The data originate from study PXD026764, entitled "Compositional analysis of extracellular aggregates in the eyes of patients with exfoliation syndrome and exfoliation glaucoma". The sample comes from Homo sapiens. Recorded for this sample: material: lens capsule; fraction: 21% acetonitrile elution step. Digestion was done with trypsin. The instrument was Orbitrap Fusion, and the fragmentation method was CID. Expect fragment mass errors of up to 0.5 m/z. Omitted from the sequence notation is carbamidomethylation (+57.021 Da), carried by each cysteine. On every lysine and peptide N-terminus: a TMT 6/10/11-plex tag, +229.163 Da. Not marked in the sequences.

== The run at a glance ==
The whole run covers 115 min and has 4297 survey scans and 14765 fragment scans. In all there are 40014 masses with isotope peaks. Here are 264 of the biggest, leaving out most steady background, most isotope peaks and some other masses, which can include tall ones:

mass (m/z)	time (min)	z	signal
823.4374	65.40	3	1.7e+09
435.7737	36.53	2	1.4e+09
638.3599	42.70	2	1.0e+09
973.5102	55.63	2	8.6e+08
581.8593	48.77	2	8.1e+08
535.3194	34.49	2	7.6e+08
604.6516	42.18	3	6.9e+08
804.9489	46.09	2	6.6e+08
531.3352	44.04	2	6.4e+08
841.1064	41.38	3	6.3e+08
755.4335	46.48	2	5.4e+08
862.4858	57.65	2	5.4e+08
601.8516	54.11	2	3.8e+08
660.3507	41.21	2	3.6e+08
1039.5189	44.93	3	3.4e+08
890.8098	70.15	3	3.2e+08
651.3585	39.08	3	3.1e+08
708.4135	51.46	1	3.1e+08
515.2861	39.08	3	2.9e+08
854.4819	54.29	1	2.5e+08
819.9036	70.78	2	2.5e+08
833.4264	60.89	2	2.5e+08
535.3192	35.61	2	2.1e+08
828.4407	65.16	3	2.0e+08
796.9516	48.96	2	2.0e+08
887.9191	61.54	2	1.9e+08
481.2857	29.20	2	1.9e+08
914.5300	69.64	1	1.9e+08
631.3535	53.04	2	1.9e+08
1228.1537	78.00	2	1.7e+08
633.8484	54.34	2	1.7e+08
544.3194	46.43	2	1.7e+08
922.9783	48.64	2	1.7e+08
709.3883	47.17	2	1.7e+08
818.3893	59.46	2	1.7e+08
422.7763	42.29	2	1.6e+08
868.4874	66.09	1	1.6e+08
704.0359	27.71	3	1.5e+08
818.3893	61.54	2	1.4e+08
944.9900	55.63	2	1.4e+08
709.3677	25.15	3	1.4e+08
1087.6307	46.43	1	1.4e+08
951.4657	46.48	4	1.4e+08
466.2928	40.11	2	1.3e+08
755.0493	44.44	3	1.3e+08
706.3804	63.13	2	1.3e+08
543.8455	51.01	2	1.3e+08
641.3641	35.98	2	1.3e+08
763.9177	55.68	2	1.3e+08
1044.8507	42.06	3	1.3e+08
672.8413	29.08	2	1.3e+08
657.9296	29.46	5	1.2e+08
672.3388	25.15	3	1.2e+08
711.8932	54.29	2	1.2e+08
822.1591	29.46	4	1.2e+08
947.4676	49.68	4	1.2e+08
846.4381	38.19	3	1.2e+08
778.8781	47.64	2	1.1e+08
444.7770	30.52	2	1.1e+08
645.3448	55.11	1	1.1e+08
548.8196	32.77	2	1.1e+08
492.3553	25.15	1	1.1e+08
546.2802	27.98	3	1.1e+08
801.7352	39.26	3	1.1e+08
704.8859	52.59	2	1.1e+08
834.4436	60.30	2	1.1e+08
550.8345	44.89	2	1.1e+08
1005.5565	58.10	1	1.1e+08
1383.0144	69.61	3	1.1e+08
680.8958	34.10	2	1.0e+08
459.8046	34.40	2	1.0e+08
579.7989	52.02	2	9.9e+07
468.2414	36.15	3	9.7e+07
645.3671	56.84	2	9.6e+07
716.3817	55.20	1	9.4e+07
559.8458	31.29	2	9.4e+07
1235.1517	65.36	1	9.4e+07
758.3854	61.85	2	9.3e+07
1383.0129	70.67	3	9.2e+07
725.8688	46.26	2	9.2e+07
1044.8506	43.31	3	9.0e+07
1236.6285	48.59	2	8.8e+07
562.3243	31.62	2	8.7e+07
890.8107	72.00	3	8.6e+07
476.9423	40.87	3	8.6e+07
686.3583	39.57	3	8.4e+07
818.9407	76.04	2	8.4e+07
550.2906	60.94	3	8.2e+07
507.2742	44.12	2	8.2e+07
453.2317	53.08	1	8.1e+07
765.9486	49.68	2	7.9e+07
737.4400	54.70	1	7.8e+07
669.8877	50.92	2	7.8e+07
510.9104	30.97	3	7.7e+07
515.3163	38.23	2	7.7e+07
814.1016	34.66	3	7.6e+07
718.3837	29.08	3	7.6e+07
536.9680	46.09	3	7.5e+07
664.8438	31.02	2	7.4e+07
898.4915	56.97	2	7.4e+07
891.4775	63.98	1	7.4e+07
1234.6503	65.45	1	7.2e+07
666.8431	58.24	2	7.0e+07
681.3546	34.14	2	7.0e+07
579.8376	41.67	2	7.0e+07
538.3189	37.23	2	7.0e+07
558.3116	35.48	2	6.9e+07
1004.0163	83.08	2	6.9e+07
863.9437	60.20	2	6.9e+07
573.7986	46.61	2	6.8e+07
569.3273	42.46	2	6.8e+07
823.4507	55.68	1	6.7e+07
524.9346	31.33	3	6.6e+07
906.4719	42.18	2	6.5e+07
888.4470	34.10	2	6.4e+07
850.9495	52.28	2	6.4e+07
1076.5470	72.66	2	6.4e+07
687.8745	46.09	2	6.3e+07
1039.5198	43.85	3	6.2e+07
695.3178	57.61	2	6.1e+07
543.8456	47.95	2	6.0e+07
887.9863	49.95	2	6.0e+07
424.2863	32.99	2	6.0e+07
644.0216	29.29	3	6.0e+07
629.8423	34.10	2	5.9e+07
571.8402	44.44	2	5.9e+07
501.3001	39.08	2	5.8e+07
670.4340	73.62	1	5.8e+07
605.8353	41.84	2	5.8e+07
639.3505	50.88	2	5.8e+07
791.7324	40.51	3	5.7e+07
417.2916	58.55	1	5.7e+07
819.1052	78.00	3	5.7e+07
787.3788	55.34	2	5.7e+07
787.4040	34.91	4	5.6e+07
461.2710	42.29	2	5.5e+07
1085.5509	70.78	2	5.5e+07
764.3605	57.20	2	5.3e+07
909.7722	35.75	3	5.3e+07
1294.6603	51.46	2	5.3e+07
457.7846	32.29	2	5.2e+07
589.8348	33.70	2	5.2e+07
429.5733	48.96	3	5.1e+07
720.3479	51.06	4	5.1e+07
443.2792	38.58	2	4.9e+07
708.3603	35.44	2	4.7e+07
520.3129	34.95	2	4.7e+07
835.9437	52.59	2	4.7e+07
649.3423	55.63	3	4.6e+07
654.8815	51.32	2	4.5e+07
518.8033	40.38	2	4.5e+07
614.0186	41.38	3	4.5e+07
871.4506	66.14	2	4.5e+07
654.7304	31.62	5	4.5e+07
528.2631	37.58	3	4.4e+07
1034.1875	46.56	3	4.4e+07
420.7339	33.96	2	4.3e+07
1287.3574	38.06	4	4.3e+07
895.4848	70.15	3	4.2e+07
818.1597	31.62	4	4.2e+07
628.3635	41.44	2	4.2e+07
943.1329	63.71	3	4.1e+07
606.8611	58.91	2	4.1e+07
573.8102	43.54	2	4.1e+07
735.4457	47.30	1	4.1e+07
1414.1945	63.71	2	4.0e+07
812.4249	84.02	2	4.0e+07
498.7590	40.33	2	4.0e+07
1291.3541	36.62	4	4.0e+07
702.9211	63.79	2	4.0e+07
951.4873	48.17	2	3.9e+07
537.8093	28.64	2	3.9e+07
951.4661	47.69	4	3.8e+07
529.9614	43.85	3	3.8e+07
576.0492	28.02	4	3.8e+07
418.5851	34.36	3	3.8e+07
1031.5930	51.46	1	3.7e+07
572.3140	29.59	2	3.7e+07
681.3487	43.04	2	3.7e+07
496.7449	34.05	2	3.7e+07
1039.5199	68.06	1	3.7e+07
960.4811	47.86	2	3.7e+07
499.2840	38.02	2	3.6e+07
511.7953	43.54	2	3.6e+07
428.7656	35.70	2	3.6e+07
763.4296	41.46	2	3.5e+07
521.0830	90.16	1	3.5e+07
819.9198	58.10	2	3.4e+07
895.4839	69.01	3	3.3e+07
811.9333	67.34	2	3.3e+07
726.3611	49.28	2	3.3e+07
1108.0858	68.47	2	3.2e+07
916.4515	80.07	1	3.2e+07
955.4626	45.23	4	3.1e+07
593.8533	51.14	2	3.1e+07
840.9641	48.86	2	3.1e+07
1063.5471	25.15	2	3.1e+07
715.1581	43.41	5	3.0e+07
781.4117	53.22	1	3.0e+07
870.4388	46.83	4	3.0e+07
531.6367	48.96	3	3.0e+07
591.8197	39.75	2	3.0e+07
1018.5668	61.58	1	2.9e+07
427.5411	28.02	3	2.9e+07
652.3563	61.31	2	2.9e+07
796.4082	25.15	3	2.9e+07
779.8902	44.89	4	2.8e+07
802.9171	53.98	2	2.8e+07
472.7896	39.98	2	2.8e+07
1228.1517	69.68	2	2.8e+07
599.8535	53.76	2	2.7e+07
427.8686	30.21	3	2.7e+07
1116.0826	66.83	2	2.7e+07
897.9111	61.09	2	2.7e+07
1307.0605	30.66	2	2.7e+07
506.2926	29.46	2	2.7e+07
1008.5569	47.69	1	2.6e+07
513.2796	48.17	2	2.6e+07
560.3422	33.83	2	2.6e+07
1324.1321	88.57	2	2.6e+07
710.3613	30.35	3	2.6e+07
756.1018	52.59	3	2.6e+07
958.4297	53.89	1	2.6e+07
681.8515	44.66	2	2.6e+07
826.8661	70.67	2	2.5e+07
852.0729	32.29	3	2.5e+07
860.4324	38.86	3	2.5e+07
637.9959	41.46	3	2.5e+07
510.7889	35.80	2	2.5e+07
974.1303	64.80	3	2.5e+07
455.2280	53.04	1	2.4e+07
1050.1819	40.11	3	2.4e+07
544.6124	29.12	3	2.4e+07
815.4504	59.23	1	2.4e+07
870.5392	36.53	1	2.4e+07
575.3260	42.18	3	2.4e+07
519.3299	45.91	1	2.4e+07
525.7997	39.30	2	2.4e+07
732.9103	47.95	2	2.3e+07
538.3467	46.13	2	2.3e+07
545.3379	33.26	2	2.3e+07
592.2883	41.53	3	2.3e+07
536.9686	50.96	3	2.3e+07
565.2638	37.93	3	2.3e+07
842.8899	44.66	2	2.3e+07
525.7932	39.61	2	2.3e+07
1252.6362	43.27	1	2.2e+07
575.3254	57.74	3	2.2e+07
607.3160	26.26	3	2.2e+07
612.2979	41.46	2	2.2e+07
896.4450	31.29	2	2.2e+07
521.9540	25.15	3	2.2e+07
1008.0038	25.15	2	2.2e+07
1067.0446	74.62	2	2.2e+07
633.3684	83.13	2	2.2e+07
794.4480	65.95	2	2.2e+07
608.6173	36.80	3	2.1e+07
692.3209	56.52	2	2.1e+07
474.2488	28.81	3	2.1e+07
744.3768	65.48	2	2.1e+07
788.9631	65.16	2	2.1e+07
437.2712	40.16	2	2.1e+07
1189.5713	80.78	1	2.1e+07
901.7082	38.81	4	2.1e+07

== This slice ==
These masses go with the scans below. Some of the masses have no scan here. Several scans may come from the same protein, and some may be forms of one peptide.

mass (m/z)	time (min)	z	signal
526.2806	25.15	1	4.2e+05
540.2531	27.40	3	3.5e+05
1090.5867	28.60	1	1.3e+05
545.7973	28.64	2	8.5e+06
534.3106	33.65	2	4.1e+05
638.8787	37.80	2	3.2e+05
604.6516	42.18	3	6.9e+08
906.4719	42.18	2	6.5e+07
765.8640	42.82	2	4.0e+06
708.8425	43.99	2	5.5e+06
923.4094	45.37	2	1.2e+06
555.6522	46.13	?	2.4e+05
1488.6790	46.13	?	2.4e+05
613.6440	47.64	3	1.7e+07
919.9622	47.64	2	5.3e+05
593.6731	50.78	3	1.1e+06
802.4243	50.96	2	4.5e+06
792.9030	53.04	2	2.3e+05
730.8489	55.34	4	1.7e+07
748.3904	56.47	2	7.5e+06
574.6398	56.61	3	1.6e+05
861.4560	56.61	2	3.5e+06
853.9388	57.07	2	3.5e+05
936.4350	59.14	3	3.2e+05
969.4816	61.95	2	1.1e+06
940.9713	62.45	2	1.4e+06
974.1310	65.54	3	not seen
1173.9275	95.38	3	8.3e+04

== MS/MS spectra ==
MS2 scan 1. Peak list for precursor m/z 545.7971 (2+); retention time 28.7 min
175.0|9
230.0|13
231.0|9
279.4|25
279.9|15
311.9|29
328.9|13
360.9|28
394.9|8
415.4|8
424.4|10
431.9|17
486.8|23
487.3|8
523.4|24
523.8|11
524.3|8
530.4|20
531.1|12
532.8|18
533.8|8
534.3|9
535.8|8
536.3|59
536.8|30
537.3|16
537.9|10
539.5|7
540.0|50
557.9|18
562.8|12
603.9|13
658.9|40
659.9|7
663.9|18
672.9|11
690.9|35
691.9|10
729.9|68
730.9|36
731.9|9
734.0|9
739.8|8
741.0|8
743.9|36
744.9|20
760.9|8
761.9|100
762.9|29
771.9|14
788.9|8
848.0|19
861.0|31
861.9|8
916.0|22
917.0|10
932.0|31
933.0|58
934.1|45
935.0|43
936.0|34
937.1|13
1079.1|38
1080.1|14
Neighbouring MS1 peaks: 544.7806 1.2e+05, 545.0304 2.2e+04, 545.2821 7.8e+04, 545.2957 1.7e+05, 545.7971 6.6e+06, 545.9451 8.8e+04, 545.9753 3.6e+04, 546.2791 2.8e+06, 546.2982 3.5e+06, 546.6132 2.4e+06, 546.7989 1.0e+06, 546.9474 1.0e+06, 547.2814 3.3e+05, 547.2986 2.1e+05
Suggested sequence: MATASAPGR (confidence 98%)
Interpreted peaks: y1 (175.0), y6 2+ (279.4), y3 (328.9), b1 (360.9), b2 (431.9), y5 (486.8), b3 (532.8), b3 M+1 (533.8), p-H2O 2+ (536.3), y6 (557.9), b4 (603.9), y7 (658.9), y7 M+1 (659.9), b5-H2O (672.9), b5 (690.9), b5 M+1 (691.9), y8 (729.9), y8 M+1 (730.9), b6-H2O (743.9), b6-H2O M+1 (744.9), b6 (761.9), b6 M+1 (762.9), b8 (916.0), b8 M+1 (917.0)

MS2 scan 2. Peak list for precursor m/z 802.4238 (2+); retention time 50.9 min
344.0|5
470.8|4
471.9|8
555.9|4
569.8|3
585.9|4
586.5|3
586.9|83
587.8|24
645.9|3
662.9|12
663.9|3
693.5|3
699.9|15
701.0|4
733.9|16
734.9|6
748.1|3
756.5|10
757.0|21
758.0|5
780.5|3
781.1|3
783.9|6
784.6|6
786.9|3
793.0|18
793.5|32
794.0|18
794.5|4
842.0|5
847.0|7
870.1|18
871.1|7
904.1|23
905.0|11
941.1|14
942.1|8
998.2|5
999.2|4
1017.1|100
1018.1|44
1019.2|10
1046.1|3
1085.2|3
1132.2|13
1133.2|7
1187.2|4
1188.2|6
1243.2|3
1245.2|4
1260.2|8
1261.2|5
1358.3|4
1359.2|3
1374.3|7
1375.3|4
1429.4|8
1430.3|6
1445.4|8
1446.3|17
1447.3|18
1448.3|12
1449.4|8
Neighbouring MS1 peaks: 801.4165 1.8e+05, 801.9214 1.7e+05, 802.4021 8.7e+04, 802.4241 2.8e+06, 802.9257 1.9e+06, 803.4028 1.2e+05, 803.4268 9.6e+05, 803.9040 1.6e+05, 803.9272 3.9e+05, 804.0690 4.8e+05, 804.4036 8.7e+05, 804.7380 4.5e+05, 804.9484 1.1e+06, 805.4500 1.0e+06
Suggested sequence: NQDLGLAGSCLAR (confidence 99%)
Interpreted peaks: b1 (344.0), b2 (471.9), b3-NH3 (569.8), b3 (586.9), b3 M+1 (587.8), y6-NH3 (645.9), y6 (662.9), y6 M+1 (663.9), b4 (699.9), b4 M+1 (701.0), y7 (733.9), y7 M+1 (734.9), b5 (757.0), b5 M+1 (758.0), p-H2O 2+ (793.5), y8 (847.0), b6 (870.1), b6 M+1 (871.1), y9 (904.1), y9 M+1 (905.0), b7 (941.1), b7 M+1 (942.1), b8 (998.2), y10 (1017.1), y10 M+1 (1018.1), b9 (1085.2), y11 (1132.2), y11 M+1 (1133.2), y12-NH3 (1243.2), b10 (1245.2), y12 (1260.2), y12 M+1 (1261.2), b11 (1358.3), b11 M+1 (1359.2), b12 (1429.4), b12 M+1 (1430.3)

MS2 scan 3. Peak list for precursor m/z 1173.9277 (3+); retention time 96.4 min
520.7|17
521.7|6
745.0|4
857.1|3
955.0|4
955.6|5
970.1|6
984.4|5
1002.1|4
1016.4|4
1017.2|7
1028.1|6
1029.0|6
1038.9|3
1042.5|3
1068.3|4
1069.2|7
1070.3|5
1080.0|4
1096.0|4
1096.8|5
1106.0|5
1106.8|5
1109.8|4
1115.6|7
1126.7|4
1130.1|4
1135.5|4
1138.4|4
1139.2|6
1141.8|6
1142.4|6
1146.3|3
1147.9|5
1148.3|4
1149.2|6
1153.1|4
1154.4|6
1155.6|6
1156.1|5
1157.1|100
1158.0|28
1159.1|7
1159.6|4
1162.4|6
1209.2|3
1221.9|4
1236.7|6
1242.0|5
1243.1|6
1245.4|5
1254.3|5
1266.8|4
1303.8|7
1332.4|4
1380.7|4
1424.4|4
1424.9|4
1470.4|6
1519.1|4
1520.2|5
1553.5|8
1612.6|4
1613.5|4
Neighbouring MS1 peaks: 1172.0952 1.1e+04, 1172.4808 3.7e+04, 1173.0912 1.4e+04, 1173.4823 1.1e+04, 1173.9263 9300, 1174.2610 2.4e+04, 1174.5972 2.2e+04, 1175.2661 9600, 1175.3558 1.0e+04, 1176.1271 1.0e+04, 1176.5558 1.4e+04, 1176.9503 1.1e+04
Suggested sequence: QTGDLILVQNLEGPQTLEVDVDMSEYLDR (confidence 90%)
Interpreted peaks: b6 (857.1), b7 (970.1), y8 (1028.1), b8 (1069.2), b8 M+1 (1070.3), b11 (1424.4), y12 (1470.4), b12 (1553.5)

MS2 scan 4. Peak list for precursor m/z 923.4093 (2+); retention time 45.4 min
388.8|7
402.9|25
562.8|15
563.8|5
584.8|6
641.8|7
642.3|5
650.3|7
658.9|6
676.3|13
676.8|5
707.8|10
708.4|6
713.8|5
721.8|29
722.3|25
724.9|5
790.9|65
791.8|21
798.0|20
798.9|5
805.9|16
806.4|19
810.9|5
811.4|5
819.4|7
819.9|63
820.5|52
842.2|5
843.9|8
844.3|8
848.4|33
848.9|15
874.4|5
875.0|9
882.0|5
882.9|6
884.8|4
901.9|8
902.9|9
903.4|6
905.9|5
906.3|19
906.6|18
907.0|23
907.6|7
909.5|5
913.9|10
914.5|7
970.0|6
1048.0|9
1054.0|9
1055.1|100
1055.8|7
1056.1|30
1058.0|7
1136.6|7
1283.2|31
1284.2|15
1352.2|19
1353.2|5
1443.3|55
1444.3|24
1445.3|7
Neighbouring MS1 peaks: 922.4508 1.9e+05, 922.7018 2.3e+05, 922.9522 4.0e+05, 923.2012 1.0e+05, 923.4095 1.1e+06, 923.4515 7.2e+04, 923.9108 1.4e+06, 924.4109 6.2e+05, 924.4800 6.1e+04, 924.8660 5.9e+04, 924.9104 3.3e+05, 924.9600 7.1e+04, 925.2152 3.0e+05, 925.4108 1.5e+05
Suggested sequence: HSQTDQEPMCPVGM (confidence 55%)
Interpreted peaks: y4 (402.9), y5 (562.8), y7 (790.9), y7 M+1 (791.8), b5 (798.0), b5 M+1 (798.9), b12 2+ (819.9), b13 2+ (848.4), y8-H2O (901.9), y9 (1048.0), b7 (1055.1), b9 (1283.2), b9 M+1 (1284.2), b10 (1443.3), b10 M+1 (1444.3)

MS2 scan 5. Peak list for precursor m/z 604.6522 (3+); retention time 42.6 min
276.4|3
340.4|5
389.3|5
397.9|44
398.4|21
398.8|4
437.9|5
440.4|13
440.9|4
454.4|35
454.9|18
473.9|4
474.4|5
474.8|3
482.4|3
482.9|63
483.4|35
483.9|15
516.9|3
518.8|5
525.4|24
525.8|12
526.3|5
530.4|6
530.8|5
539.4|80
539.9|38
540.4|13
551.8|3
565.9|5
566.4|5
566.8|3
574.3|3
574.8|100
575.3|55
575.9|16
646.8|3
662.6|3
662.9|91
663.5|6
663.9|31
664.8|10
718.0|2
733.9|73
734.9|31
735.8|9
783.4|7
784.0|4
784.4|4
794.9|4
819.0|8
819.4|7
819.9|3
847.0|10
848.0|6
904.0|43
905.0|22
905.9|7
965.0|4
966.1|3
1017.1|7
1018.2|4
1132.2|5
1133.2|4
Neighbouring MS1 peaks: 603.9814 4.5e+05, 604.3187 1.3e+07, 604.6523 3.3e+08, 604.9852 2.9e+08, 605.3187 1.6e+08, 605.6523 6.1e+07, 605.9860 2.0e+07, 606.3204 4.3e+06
Relative to scan 2, this peptide measures about 208.10 Da heavier. Recurring here: that scan's y6, y7, y8, y9, y10 and y11. Shifted by that mass: that scan's b1 to 551.8 (b3 here), b3 to 794.9 (b5 here), b5 to 965.0 (b7 here).
Suggested sequence: AHNQDLGLAGSCLAR (confidence 99%)
Interpreted peaks: b3 2+ (276.4), b4 2+ (340.4), b5 2+ (397.9), b2 (437.9), b6 2+ (454.4), b7 2+ (482.9), y4 (518.8), b8 2+ (539.4), b3 (551.8), b9 2+ (574.8), y6 (662.9), y7 (733.9), y7 M+1 (734.9), b5 (794.9), b14 2+ (819.0), y8 (847.0), y8 M+1 (848.0), y9 (904.0), y9 M+1 (905.0), b7 (965.0), b7 M+1 (966.1), y10 (1017.1), y10 M+1 (1018.2), y11 (1132.2), y11 M+1 (1133.2)

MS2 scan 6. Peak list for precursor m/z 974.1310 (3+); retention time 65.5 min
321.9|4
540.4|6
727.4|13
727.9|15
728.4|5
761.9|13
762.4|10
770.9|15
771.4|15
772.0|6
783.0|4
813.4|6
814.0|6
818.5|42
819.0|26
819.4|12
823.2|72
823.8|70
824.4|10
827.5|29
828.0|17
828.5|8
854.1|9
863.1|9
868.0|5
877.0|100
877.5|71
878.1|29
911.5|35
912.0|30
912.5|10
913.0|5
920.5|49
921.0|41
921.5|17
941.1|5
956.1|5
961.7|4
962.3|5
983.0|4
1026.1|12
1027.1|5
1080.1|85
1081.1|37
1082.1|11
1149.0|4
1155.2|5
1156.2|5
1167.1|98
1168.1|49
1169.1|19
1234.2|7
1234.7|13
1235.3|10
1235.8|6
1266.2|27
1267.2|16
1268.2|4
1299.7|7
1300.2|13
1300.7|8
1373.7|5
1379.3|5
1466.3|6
Suggested sequence: LMHTAAGDEGGGQSLVSPGSCLEDFR (confidence 99%)
Interpreted peaks: y2 (321.9), y9 2+ (540.4), b13 2+ (727.9), b14 2+ (771.4), b5 (783.0), b15-H2O 2+ or b15-NH3 2+ (819.0), b15 2+ (827.5), b6 (854.1), b16 2+ (877.0), b17 2+ (920.5), y8 (983.0), b8 (1026.1), b8 M+1 (1027.1), y9 (1080.1), y9 M+1 (1081.1), y10-H2O (1149.0), y10 (1167.1), y10 M+1 (1168.1), y11 (1266.2), y11 M+1 (1267.2), b24 2+ (1300.2), b25 2+ (1373.7), y12 (1379.3), y13 (1466.3)

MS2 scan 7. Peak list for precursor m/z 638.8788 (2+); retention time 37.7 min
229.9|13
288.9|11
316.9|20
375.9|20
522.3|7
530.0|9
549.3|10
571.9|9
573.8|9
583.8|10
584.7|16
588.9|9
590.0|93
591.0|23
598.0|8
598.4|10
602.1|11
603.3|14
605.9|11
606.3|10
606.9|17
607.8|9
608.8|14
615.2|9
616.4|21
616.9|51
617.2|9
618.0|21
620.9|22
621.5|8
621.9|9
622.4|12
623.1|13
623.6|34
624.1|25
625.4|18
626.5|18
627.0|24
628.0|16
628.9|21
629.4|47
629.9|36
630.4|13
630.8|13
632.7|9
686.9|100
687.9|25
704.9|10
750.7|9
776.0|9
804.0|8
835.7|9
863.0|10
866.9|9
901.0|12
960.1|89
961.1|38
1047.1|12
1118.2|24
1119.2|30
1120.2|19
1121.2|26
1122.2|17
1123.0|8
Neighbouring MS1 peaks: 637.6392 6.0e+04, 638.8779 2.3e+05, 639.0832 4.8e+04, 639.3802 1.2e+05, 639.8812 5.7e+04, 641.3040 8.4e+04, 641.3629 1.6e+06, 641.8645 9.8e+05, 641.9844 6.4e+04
Suggested sequence: SPSADTLK (confidence 95%)
Interpreted peaks: a1 (288.9), b1 (316.9), y1 (375.9), b4 (571.9), y3 (590.0), y3 M+1 (591.0), p-H2O 2+ (629.4), b5 (686.9), b5 M+1 (687.9), y4 (704.9), y5 (776.0), y6 (863.0), b7 (901.0), y7 (960.1), y7 M+1 (961.1)

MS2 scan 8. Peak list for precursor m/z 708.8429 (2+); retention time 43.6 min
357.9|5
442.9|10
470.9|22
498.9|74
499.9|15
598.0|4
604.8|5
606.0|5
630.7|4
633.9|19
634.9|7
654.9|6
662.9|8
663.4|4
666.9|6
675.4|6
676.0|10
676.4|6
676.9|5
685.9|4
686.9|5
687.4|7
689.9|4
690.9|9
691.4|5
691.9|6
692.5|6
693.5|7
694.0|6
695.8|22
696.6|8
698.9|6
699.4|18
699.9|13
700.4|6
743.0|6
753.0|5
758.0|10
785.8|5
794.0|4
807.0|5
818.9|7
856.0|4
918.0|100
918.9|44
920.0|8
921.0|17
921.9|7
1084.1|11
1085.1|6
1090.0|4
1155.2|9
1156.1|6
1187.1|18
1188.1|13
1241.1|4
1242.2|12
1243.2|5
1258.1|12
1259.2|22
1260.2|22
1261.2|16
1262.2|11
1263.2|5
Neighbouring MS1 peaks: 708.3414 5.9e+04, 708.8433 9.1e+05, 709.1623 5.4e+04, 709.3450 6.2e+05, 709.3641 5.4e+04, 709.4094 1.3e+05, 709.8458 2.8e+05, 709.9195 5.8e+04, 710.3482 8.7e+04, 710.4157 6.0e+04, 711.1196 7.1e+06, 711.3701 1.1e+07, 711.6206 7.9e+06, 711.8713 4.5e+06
Suggested sequence: PGDVCYYASR (confidence 98%)
Interpreted peaks: a3 (470.9), b3 (498.9), b3 M+1 (499.9), b4 (598.0), p-H2O 2+ (699.4), b5 (758.0), y6 (818.9), y7 (918.0), y7 M+1 (918.9), b6 (921.0), b6 M+1 (921.9), b7 (1084.1), b7 M+1 (1085.1), y9 (1090.0), b8 (1155.2), b8 M+1 (1156.1), b9 (1242.2), b9 M+1 (1243.2)

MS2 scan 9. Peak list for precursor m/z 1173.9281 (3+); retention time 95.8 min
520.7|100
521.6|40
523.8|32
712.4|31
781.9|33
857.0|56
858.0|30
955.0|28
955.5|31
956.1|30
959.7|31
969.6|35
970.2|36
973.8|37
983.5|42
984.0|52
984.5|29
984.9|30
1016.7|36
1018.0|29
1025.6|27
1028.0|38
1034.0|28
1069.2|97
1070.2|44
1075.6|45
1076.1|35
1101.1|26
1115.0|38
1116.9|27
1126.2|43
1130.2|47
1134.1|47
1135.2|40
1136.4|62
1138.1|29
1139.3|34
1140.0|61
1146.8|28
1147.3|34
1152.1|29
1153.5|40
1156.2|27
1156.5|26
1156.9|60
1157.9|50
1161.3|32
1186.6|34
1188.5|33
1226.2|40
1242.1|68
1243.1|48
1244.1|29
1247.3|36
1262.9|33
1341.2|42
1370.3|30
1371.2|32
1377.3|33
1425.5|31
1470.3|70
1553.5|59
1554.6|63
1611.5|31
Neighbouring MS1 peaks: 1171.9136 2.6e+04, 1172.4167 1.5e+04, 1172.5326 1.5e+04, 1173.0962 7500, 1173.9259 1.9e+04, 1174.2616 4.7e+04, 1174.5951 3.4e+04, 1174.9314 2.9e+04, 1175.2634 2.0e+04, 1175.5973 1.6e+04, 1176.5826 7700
The same precursor as scan 3. Shared peaks include that scan's b6, b7, b8, b12, y8 and y12.
Suggested sequence: QTGDLILVQNLEGPQTLEVDVDMSEYLDR (confidence 90%)
Interpreted peaks: y6 (781.9), b6 (857.0), b6 M+1 (858.0), y16 2+ (955.5), b7 (970.2), y17 2+ (984.0), b17 2+ (1025.6), y8 (1028.0), b8 (1069.2), b8 M+1 (1070.2), b19 2+ (1139.3), y21 2+ (1226.2), y10 (1242.1), y10 M+1 (1243.1), y11 (1341.2), y12 (1470.3), b12 (1553.5), b12 M+1 (1554.6)

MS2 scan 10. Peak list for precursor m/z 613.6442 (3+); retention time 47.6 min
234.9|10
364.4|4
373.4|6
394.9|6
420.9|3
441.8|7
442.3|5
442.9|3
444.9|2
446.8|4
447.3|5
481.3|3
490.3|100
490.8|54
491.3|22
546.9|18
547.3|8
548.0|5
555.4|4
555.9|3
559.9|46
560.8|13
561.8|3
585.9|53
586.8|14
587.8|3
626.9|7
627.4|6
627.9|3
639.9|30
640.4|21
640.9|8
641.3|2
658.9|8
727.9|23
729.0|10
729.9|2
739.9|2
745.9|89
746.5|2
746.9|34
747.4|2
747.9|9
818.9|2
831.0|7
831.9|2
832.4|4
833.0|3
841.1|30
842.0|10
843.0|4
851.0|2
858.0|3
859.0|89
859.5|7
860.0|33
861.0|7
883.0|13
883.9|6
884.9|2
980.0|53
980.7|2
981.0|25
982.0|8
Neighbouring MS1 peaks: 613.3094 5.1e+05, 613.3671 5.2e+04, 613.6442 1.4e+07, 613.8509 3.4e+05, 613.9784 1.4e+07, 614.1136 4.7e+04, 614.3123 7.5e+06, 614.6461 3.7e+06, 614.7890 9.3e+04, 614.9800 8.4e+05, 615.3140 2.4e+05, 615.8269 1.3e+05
Suggested sequence: SQDVSIPHCPAGWR (confidence 99%)
Interpreted peaks: y7 2+ (441.8), b2 (444.9), y8 2+ (490.3), y9 2+ or b8 2+ (546.9), b3 (559.9), b3 M+1 (560.8), y5 (585.9), y5 M+1 (586.8), b9 2+ (626.9), y11 2+ (639.9), b4 (658.9), y6-H2O or b5-H2O (727.9), y6 or b5 (745.9), b6-H2O (841.1), b6-H2O M+1 (842.0), b6 (859.0), y7 (883.0), y7 M+1 (883.9), y8 (980.0)

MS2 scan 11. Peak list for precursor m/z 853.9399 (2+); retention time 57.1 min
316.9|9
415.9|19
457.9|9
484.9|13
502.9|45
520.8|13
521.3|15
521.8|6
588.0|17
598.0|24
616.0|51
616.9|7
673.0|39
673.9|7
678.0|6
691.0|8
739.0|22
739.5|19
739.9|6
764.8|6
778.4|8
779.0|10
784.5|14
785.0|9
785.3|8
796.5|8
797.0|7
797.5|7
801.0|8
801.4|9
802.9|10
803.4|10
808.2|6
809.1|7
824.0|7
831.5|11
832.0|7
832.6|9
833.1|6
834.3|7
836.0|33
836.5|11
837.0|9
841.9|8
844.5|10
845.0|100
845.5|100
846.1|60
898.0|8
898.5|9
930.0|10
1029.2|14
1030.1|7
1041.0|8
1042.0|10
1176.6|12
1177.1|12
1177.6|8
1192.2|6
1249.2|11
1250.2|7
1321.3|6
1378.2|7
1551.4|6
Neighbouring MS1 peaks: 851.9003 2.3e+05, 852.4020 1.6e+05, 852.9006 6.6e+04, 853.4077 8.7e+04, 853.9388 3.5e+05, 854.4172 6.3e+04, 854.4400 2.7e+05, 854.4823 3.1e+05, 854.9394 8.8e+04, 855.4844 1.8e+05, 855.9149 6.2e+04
Suggested sequence: VEGGTWAVYERPN (confidence 95%)
Interpreted peaks: b2 (457.9), y11-H2O 2+ (616.0), b5 (673.0), b5 M+1 (673.9), y5 (678.0), p-H2O 2+ (845.0), p-NH3 2+ (845.5), b7 (930.0), b8 (1029.2), b8 M+1 (1030.1), y11 (1249.2), y11 M+1 (1250.2), b10 (1321.3), y12 (1378.2)

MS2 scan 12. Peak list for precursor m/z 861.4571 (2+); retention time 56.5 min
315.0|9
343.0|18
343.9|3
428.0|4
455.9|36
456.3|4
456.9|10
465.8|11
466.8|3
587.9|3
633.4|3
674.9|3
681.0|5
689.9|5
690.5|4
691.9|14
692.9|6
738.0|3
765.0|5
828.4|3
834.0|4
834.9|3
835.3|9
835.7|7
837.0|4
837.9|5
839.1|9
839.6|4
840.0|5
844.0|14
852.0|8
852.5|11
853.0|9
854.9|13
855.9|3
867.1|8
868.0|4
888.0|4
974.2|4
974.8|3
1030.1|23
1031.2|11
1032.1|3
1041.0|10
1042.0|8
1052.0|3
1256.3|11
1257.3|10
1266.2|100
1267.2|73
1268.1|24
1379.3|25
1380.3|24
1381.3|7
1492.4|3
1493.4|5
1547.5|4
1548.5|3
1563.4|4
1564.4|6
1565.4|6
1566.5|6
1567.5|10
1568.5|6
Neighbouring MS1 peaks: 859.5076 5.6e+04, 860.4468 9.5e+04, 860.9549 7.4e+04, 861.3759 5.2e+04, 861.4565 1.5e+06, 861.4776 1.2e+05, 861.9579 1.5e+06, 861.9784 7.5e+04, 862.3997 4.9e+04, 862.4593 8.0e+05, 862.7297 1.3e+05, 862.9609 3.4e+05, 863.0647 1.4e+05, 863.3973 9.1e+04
Suggested sequence: ILPQGEYPEYQR (confidence 98%)
Interpreted peaks: a1 (315.0), b1 (343.0), b2 (455.9), y3 (465.8), y3 M+1 (466.8), y10 2+ (633.4), y5-NH3 (674.9), b4 (681.0), y11 2+ (689.9), y5 (691.9), y5 M+1 (692.9), b5 (738.0), y6-H2O (837.0), y6-NH3 (837.9), a6 (839.1), p-H2O 2+ (852.0), p-NH3 2+ (853.0), y6 (854.9), y6 M+1 (855.9), b6 (867.1), b6 M+1 (868.0), b7 (1030.1), b7 M+1 (1031.2), y8 (1041.0), y8 M+1 (1042.0), b9 (1256.3), b9 M+1 (1257.3), y10 (1266.2), y10 M+1 (1267.2), y11 (1379.3), y11 M+1 (1380.3), b11 (1547.5), b11 M+1 (1548.5)

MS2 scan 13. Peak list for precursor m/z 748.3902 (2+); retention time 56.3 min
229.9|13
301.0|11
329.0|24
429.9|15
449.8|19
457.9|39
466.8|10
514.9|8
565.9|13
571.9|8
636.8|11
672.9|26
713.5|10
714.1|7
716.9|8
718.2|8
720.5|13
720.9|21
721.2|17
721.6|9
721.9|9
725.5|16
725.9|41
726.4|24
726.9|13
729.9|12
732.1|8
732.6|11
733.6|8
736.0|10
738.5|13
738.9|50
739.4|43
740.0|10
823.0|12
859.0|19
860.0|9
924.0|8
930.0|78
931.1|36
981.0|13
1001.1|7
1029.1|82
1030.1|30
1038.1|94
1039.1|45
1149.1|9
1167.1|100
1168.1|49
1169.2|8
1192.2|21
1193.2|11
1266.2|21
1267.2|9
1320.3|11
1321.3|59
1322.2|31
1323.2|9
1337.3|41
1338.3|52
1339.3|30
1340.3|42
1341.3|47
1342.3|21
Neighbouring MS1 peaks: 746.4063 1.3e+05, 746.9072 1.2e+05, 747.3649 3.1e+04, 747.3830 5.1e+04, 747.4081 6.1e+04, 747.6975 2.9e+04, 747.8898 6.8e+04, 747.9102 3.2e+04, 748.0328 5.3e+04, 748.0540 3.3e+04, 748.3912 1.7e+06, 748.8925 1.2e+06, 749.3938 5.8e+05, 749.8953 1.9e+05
Against scan 11, this peptide measures about 211.10 Da lighter. Recurring here: that scan's b2, b5, b7, b8 and b10. Shifted by that mass: that scan's y5 to 466.8 (y3 here), y11 to 1038.1 (y9 here), y12 to 1167.1 (y10 here).
Suggested sequence: VEGGTWAVYER (confidence 99%)
Interpreted peaks: b1 (329.0), a2 (429.9), y3-NH3 (449.8), b2 (457.9), y3 (466.8), b3 (514.9), y4 (565.9), b4 (571.9), b5 (672.9), p-H2O 2+ (738.9), y6 (823.0), b6 (859.0), b6 M+1 (860.0), y7 (924.0), b7 (930.0), b7 M+1 (931.1), y8 (981.0), a8 (1001.1), b8 (1029.1), b8 M+1 (1030.1), y9 (1038.1), y9 M+1 (1039.1), y10 (1167.1), y10 M+1 (1168.1), b9 (1192.2), b9 M+1 (1193.2), b10 (1321.3), b10 M+1 (1322.2)

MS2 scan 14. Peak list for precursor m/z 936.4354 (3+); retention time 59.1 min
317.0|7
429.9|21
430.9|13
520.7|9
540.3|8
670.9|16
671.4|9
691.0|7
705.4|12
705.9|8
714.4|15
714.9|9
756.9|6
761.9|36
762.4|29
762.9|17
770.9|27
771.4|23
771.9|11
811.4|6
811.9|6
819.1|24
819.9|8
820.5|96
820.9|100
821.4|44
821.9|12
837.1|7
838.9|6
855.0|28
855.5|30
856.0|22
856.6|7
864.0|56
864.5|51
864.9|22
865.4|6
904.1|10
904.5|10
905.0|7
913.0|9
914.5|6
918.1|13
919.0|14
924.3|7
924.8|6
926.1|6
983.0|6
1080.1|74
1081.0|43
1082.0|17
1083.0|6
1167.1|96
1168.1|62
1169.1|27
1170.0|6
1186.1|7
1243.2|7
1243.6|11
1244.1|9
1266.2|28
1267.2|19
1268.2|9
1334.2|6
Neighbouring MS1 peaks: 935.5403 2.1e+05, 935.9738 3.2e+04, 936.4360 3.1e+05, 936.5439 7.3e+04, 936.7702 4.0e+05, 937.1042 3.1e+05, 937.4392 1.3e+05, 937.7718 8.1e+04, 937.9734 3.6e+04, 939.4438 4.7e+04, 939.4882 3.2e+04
Against scan 6, this peptide measures about 113.09 Da lighter. Shared peaks include that scan's y8, y9, y10 and y11. Moved by the same mass, divided by the ion's charge: that scan's b15 2+ to 770.9 (b14 2+ here), b16 2+ to 820.9 (b15 2+ here), b17 2+ to 864.0 (b16 2+ here), b24 2+ to 1243.6 (b23 2+ here).
Suggested sequence: MHTAAGDEGGGQSLVSPGSCLEDFR (confidence 99%)
Interpreted peaks: b12 2+ (670.9), b13 2+ (714.4), b14 2+ (770.9), b15 2+ (820.9), y6 (838.9), y16 2+ (855.0), b16 2+ (864.0), b17 2+ or b7 (913.0), y7 (926.1), y8 (983.0), y9 (1080.1), y9 M+1 (1081.0), y10 (1167.1), y10 M+1 (1168.1), b22 2+ (1186.1), b23 2+ (1243.6), y11 (1266.2), y11 M+1 (1267.2)

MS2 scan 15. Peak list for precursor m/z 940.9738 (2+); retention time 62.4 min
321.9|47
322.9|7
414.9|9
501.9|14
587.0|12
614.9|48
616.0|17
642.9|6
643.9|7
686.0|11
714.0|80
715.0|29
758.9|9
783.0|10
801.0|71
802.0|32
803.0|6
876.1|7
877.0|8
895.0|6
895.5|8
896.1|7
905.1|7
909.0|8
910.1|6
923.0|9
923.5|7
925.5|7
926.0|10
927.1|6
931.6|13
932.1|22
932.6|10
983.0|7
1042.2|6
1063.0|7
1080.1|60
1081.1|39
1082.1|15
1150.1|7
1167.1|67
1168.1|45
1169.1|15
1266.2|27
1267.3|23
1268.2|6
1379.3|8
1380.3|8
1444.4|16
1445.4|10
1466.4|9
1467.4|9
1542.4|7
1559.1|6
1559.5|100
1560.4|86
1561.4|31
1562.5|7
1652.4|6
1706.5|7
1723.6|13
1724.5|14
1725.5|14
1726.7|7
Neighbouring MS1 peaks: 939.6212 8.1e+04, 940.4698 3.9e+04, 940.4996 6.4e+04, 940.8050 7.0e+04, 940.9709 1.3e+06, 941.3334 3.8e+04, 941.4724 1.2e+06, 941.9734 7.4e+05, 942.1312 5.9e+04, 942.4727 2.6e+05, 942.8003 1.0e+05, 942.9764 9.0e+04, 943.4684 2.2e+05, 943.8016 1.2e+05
Relative to scan 14, the neutral mass is about 926.35 Da lighter. Shared peaks include that scan's y7, y8, y9, y10 and y11.
Suggested sequence: GQSLVSPGSCLEDFR (confidence 99%)
Interpreted peaks: y2 (321.9), b2 (414.9), b3 (501.9), a4 (587.0), b4 (614.9), b4 M+1 (616.0), a5 (686.0), b5 (714.0), b5 M+1 (715.0), b6-H2O (783.0), b6 (801.0), b6 M+1 (802.0), y7-NH3 (909.0), y7 (926.0), y7 M+1 (927.1), p-H2O 2+ (931.6), y8 (983.0), b9 (1042.2), y9-NH3 (1063.0), y9 (1080.1), y9 M+1 (1081.1), y10-NH3 (1150.1), y10 (1167.1), y10 M+1 (1168.1), y11 (1266.2), y11 M+1 (1267.3), y12 (1379.3), y12 M+1 (1380.3), b12 (1444.4), b12 M+1 (1445.4), y13 (1466.4), y13 M+1 (1467.4), b13-NH3 (1542.4), b13 (1559.5), b13 M+1 (1560.4), b14 (1706.5)

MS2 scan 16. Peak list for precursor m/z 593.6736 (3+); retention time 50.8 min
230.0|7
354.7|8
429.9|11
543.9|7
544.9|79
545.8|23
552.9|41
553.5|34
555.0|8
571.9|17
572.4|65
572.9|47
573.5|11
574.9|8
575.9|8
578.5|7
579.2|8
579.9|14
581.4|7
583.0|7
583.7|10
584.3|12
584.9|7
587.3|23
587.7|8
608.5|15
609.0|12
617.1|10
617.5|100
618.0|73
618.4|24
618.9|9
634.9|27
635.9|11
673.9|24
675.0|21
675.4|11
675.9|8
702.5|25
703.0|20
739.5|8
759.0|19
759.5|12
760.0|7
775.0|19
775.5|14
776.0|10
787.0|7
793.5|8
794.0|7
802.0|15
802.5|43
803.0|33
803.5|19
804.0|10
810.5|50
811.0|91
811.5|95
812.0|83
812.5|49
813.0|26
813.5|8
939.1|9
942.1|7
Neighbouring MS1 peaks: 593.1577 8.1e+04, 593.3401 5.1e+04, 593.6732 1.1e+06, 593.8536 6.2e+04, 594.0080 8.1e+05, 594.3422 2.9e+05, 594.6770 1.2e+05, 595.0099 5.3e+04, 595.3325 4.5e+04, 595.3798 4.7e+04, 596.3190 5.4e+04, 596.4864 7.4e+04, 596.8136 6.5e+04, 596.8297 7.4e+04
Suggested sequence: AEDEIKPYISR (confidence 99%)
Interpreted peaks: b2 (429.9), b3 (544.9), b3 M+1 (545.8), y7 2+ (552.9), b6 2+ (572.4), p-H2O 3+ (587.7), y8 2+ (617.5), y5 (634.9), y5 M+1 (635.9), b4 (673.9), y9 2+ (675.4), b8 2+ (702.5), y10 2+ (739.5), b9 2+ (759.0), b5 (787.0), b10 2+ (802.5)

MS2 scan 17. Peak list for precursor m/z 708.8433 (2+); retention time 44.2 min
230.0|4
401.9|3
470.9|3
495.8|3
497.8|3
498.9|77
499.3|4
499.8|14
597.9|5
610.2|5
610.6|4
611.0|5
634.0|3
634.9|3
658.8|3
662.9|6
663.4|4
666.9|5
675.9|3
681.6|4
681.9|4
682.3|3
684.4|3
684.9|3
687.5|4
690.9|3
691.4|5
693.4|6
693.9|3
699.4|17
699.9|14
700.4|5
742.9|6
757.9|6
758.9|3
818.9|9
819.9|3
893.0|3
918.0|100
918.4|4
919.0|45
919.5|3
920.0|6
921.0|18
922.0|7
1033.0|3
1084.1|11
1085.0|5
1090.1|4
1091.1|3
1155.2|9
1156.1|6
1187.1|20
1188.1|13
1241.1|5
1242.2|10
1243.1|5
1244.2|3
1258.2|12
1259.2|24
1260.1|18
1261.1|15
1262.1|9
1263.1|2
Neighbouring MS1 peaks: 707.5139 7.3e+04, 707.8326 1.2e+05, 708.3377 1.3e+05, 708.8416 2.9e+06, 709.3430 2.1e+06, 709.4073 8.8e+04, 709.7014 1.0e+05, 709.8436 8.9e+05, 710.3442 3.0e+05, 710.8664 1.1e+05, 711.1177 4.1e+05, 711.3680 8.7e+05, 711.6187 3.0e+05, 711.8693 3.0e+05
The same precursor as scan 8. Recurring here: scan 8's b5, b6, b7, b8, b9, y6, y7 and y9.
Suggested sequence: PGDVCYYASR (confidence 90%)
Interpreted peaks: a3 (470.9), y4 (495.8), b3 (498.9), b4 (597.9), y5 (658.8), p-H2O 2+ (699.4), b5 (757.9), b5 M+1 (758.9), y6 (818.9), y6 M+1 (819.9), a6 (893.0), y7 (918.0), b6 (921.0), b6 M+1 (922.0), y8 (1033.0), b7 (1084.1), b7 M+1 (1085.0), y9 (1090.1), y9 M+1 (1091.1), b8 (1155.2), b8 M+1 (1156.1), b9 (1242.2), b9 M+1 (1243.1)

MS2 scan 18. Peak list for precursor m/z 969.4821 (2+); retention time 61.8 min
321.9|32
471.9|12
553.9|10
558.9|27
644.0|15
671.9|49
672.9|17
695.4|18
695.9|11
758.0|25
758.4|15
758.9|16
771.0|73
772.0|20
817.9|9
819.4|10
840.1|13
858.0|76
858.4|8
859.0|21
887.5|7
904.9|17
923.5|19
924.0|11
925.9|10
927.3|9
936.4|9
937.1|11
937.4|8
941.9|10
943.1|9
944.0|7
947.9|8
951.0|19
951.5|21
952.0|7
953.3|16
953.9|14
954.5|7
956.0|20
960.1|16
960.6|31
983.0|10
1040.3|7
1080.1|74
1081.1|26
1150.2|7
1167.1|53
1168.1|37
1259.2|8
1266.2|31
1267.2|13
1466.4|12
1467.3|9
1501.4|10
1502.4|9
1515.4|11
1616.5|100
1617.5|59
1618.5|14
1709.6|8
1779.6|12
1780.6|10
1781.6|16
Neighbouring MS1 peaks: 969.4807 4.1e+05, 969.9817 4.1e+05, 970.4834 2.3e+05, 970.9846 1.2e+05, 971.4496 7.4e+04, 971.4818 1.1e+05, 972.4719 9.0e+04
Relative to scan 15, this peptide measures about 57.02 Da heavier. The peaks in common include that scan's y2, y7, y8, y9, y10, y11 and y13. Shifted by that mass: that scan's b2 to 471.9 (b3 here), b3 to 558.9 (b4 here), b4 to 671.9 (b5 here), b5 to 771.0 (b6 here), b6 to 858.0 (b7 here).
Suggested sequence: GGQSLVSPGSCLEDFR (confidence 99%)
Interpreted peaks: y2 (321.9), b3 (471.9), b4 (558.9), a5 (644.0), b5 (671.9), b5 M+1 (672.9), b6 (771.0), b6 M+1 (772.0), b7-H2O (840.1), b7 (858.0), y7 (925.9), b8-H2O (937.1), p-H2O 2+ (960.6), y8 (983.0), y9 (1080.1), y9 M+1 (1081.1), y10-NH3 (1150.2), y10 (1167.1), y10 M+1 (1168.1), b11 (1259.2), y11 (1266.2), y11 M+1 (1267.2), y13 (1466.4), y13 M+1 (1467.3), b13 (1501.4), b13 M+1 (1502.4), b14 (1616.5), b14 M+1 (1617.5)

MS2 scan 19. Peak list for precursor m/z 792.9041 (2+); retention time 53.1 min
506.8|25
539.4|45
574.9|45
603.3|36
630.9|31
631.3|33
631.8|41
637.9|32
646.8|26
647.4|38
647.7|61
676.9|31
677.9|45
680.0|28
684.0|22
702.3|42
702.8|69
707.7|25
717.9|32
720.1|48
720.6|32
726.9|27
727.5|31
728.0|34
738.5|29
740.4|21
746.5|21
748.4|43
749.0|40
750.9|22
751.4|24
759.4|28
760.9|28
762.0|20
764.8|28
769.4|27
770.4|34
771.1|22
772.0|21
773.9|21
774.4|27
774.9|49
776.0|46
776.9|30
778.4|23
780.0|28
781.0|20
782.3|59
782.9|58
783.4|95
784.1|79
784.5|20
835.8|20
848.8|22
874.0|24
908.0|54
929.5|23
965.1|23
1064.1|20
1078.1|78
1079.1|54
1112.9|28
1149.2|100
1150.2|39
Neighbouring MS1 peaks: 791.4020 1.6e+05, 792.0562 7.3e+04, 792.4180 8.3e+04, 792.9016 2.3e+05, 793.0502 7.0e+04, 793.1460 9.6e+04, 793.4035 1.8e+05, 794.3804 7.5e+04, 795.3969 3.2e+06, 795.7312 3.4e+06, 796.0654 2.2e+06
Against scan 5, this peptide measures about 227.14 Da lighter. The peaks in common include that scan's b7. Shifted by that mass: scan 5's y7 to 506.8 (y5 here), y9 to 676.9 (y7 here).
Suggested sequence: AHNQDLGLAGSCL (confidence 90%)
Interpreted peaks: y5 (506.8), y7 (676.9), b4 (680.0), p-H2O 2+ (783.4), b6 (908.0), b7 (965.1), b8 (1078.1), b8 M+1 (1079.1), b9 (1149.2), b9 M+1 (1150.2)

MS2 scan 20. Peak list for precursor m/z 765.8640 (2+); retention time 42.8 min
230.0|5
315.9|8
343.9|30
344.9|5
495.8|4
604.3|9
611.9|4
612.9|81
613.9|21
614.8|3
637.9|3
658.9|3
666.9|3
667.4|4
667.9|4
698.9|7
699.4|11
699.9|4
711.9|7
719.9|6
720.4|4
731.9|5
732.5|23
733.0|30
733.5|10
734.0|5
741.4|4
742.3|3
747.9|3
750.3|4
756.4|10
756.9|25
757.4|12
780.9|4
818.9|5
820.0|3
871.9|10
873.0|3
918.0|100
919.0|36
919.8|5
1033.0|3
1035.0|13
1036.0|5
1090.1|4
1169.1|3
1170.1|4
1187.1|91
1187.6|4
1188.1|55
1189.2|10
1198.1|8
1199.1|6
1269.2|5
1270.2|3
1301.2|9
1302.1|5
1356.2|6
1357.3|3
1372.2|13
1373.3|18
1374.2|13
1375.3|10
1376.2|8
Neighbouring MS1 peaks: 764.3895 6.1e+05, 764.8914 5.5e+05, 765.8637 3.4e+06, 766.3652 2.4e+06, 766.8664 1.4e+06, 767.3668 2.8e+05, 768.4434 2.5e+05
Relative to scan 17, the neutral mass is about 114.04 Da heavier. Recurring here: that scan's y4, y5, y6, y7, y8 and y9. Shifted by that mass: that scan's b3 to 612.9 (b4 here), b4 to 711.9 (b5 here), b5 to 871.9 (b6 here), b6 to 1035.0 (b7 here), b7 to 1198.1 (b8 here).
Suggested sequence: NPGDVCYYASR (confidence 99%)
Interpreted peaks: b1 (343.9), y4 (495.8), b4 (612.9), b4 M+1 (613.9), y5 (658.9), b5 (711.9), p-H2O 2+ (756.4), p-NH3 2+ (757.4), y6 (818.9), y6 M+1 (820.0), b6 (871.9), b6 M+1 (873.0), y7 (918.0), y7 M+1 (919.0), y8 (1033.0), b7 (1035.0), b7 M+1 (1036.0), y9 (1090.1), y10-H2O (1169.1), y10 (1187.1), b8 (1198.1), b8 M+1 (1199.1), b9 (1269.2), b9 M+1 (1270.2), b10 (1356.2), b10 M+1 (1357.3)

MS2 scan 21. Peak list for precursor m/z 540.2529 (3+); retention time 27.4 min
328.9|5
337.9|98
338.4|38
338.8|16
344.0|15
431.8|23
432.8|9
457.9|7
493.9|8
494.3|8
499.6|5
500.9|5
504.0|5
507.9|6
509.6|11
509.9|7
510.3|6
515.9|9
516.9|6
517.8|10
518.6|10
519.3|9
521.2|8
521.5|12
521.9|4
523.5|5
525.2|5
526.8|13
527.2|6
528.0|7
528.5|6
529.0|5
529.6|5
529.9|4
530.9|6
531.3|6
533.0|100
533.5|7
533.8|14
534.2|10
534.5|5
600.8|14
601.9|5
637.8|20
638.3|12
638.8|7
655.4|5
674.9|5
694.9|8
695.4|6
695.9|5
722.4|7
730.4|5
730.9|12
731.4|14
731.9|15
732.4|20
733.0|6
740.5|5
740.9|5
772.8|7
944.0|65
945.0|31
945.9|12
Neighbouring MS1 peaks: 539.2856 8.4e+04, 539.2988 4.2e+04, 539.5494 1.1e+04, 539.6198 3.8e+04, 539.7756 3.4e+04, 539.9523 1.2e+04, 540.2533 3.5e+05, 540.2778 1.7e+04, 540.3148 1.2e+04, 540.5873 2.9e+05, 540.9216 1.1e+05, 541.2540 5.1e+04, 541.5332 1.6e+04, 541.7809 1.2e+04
Suggested sequence: NPCPMDSRPCR (confidence 85%)
Interpreted peaks: y5 2+ (337.9), b1 (344.0), y3 (431.8), y3 M+1 (432.8), y8 2+ (509.6), b7 2+ (515.9), b3 (600.8), b3 M+1 (601.9), y10 2+ (637.8), y5 (674.9), b6 (944.0), b6 M+1 (945.0)

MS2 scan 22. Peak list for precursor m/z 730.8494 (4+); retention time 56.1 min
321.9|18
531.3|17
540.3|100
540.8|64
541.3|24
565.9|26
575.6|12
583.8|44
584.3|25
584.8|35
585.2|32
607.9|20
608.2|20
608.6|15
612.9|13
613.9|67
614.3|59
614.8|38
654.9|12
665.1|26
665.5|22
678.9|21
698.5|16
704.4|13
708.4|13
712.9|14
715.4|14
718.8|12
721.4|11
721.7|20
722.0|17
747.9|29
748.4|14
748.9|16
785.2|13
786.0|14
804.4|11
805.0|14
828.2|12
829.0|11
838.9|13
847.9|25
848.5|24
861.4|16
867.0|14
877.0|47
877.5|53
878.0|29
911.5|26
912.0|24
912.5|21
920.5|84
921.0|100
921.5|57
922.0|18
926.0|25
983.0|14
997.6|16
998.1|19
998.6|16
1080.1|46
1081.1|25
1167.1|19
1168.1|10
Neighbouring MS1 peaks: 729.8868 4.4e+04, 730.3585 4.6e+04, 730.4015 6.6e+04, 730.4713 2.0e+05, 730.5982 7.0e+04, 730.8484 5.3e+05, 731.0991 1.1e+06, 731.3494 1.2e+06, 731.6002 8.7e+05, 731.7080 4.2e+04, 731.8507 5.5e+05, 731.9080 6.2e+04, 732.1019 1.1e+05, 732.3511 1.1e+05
Same neutral mass as scan 6, at another charge, but 9 min earlier. Recurring here: scan 6's b16 2+, y2, y8, y9 and y10.
Suggested sequence: LMHTAAGDEGGGQSLVSPGSCLEDFR (confidence 90%)
Interpreted peaks: y2 (321.9), y4 (565.9), y5 (678.9), y6 (838.9), b16 2+ (877.5), b17 2+ (921.0), y7 (926.0), y8 (983.0), b19 2+ (997.6), y9 (1080.1), y9 M+1 (1081.1), y10 (1167.1), y10 M+1 (1168.1)

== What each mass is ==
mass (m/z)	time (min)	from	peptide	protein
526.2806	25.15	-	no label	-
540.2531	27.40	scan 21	NPCPMDSRPCR	FBLN7
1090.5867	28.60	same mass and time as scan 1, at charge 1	MATASAPGR	FBLN7
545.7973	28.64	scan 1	MATASAPGR	FBLN7
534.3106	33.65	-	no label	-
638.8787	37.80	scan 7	SPSADTLK	COL4A2
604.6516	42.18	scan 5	AHNQDLGLAGSCLAR	COL4A2
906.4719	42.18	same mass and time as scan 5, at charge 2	AHNQDLGLAGSCLAR	COL4A2
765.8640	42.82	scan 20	NPGDVCYYASR	COL4A2
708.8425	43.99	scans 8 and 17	PGDVCYYASR	COL4A2
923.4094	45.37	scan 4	HSQTDQEPMCPVGM (uncertain)	COL4A2, if the peptide is right
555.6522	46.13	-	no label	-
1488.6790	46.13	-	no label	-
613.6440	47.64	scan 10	SQDVSIPHCPAGWR	COL4A2
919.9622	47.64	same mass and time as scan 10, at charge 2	SQDVSIPHCPAGWR	COL4A2
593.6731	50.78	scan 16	AEDEIKPYISR	COL4A2
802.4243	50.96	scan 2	NQDLGLAGSCLAR	COL4A2
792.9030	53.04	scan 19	AHNQDLGLAGSCL	COL4A2 (or a close relative)
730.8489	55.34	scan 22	LMHTAAGDEGGGQSLVSPGSCLEDFR	COL4A2
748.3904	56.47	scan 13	VEGGTWAVYER	CRYGS
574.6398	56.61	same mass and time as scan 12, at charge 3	ILPQGEYPEYQR	CRYGS
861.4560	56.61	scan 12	ILPQGEYPEYQR	CRYGS
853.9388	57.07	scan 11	VEGGTWAVYERPN	CRYGS
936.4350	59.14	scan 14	MHTAAGDEGGGQSLVSPGSCLEDFR	COL4A2
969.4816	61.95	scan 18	GGQSLVSPGSCLEDFR	COL4A2 (or a close relative)
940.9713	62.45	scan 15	GQSLVSPGSCLEDFR	COL4A2 (or a close relative)
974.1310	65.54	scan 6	LMHTAAGDEGGGQSLVSPGSCLEDFR	COL4A2
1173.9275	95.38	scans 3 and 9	QTGDLILVQNLEGPQTLEVDVDMSEYLDR	FBLN7

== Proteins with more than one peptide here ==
- Scans 1, 3, 9 and 21: 3 peptides of Fibulin-7 (FBLN7, Q53RD9). These scans cover residues 321-331, 357-365 and 392-420 of its 439 residues.
- Scans 2, 5, 6, 7, 8, 10, 14, 15, 16, 17, 18, 19, 20 and 22: 12 peptides of Collagen alpha-2(IV) chain (COL4A2, P08572). These scans cover residues 1526-1540, 1550-1560, 1579-1589, 1604-1617, 1626-1651 and 1687-1694 of its 1712 residues. 3 of the peptides could also come from a close relative. Scan 4 may belong here too.
- Scans 11, 12 and 13: 3 peptides of Gamma-crystallin S (CRYGS, P22914). These scans cover residues 42-54 and 61-72 of its 178 residues.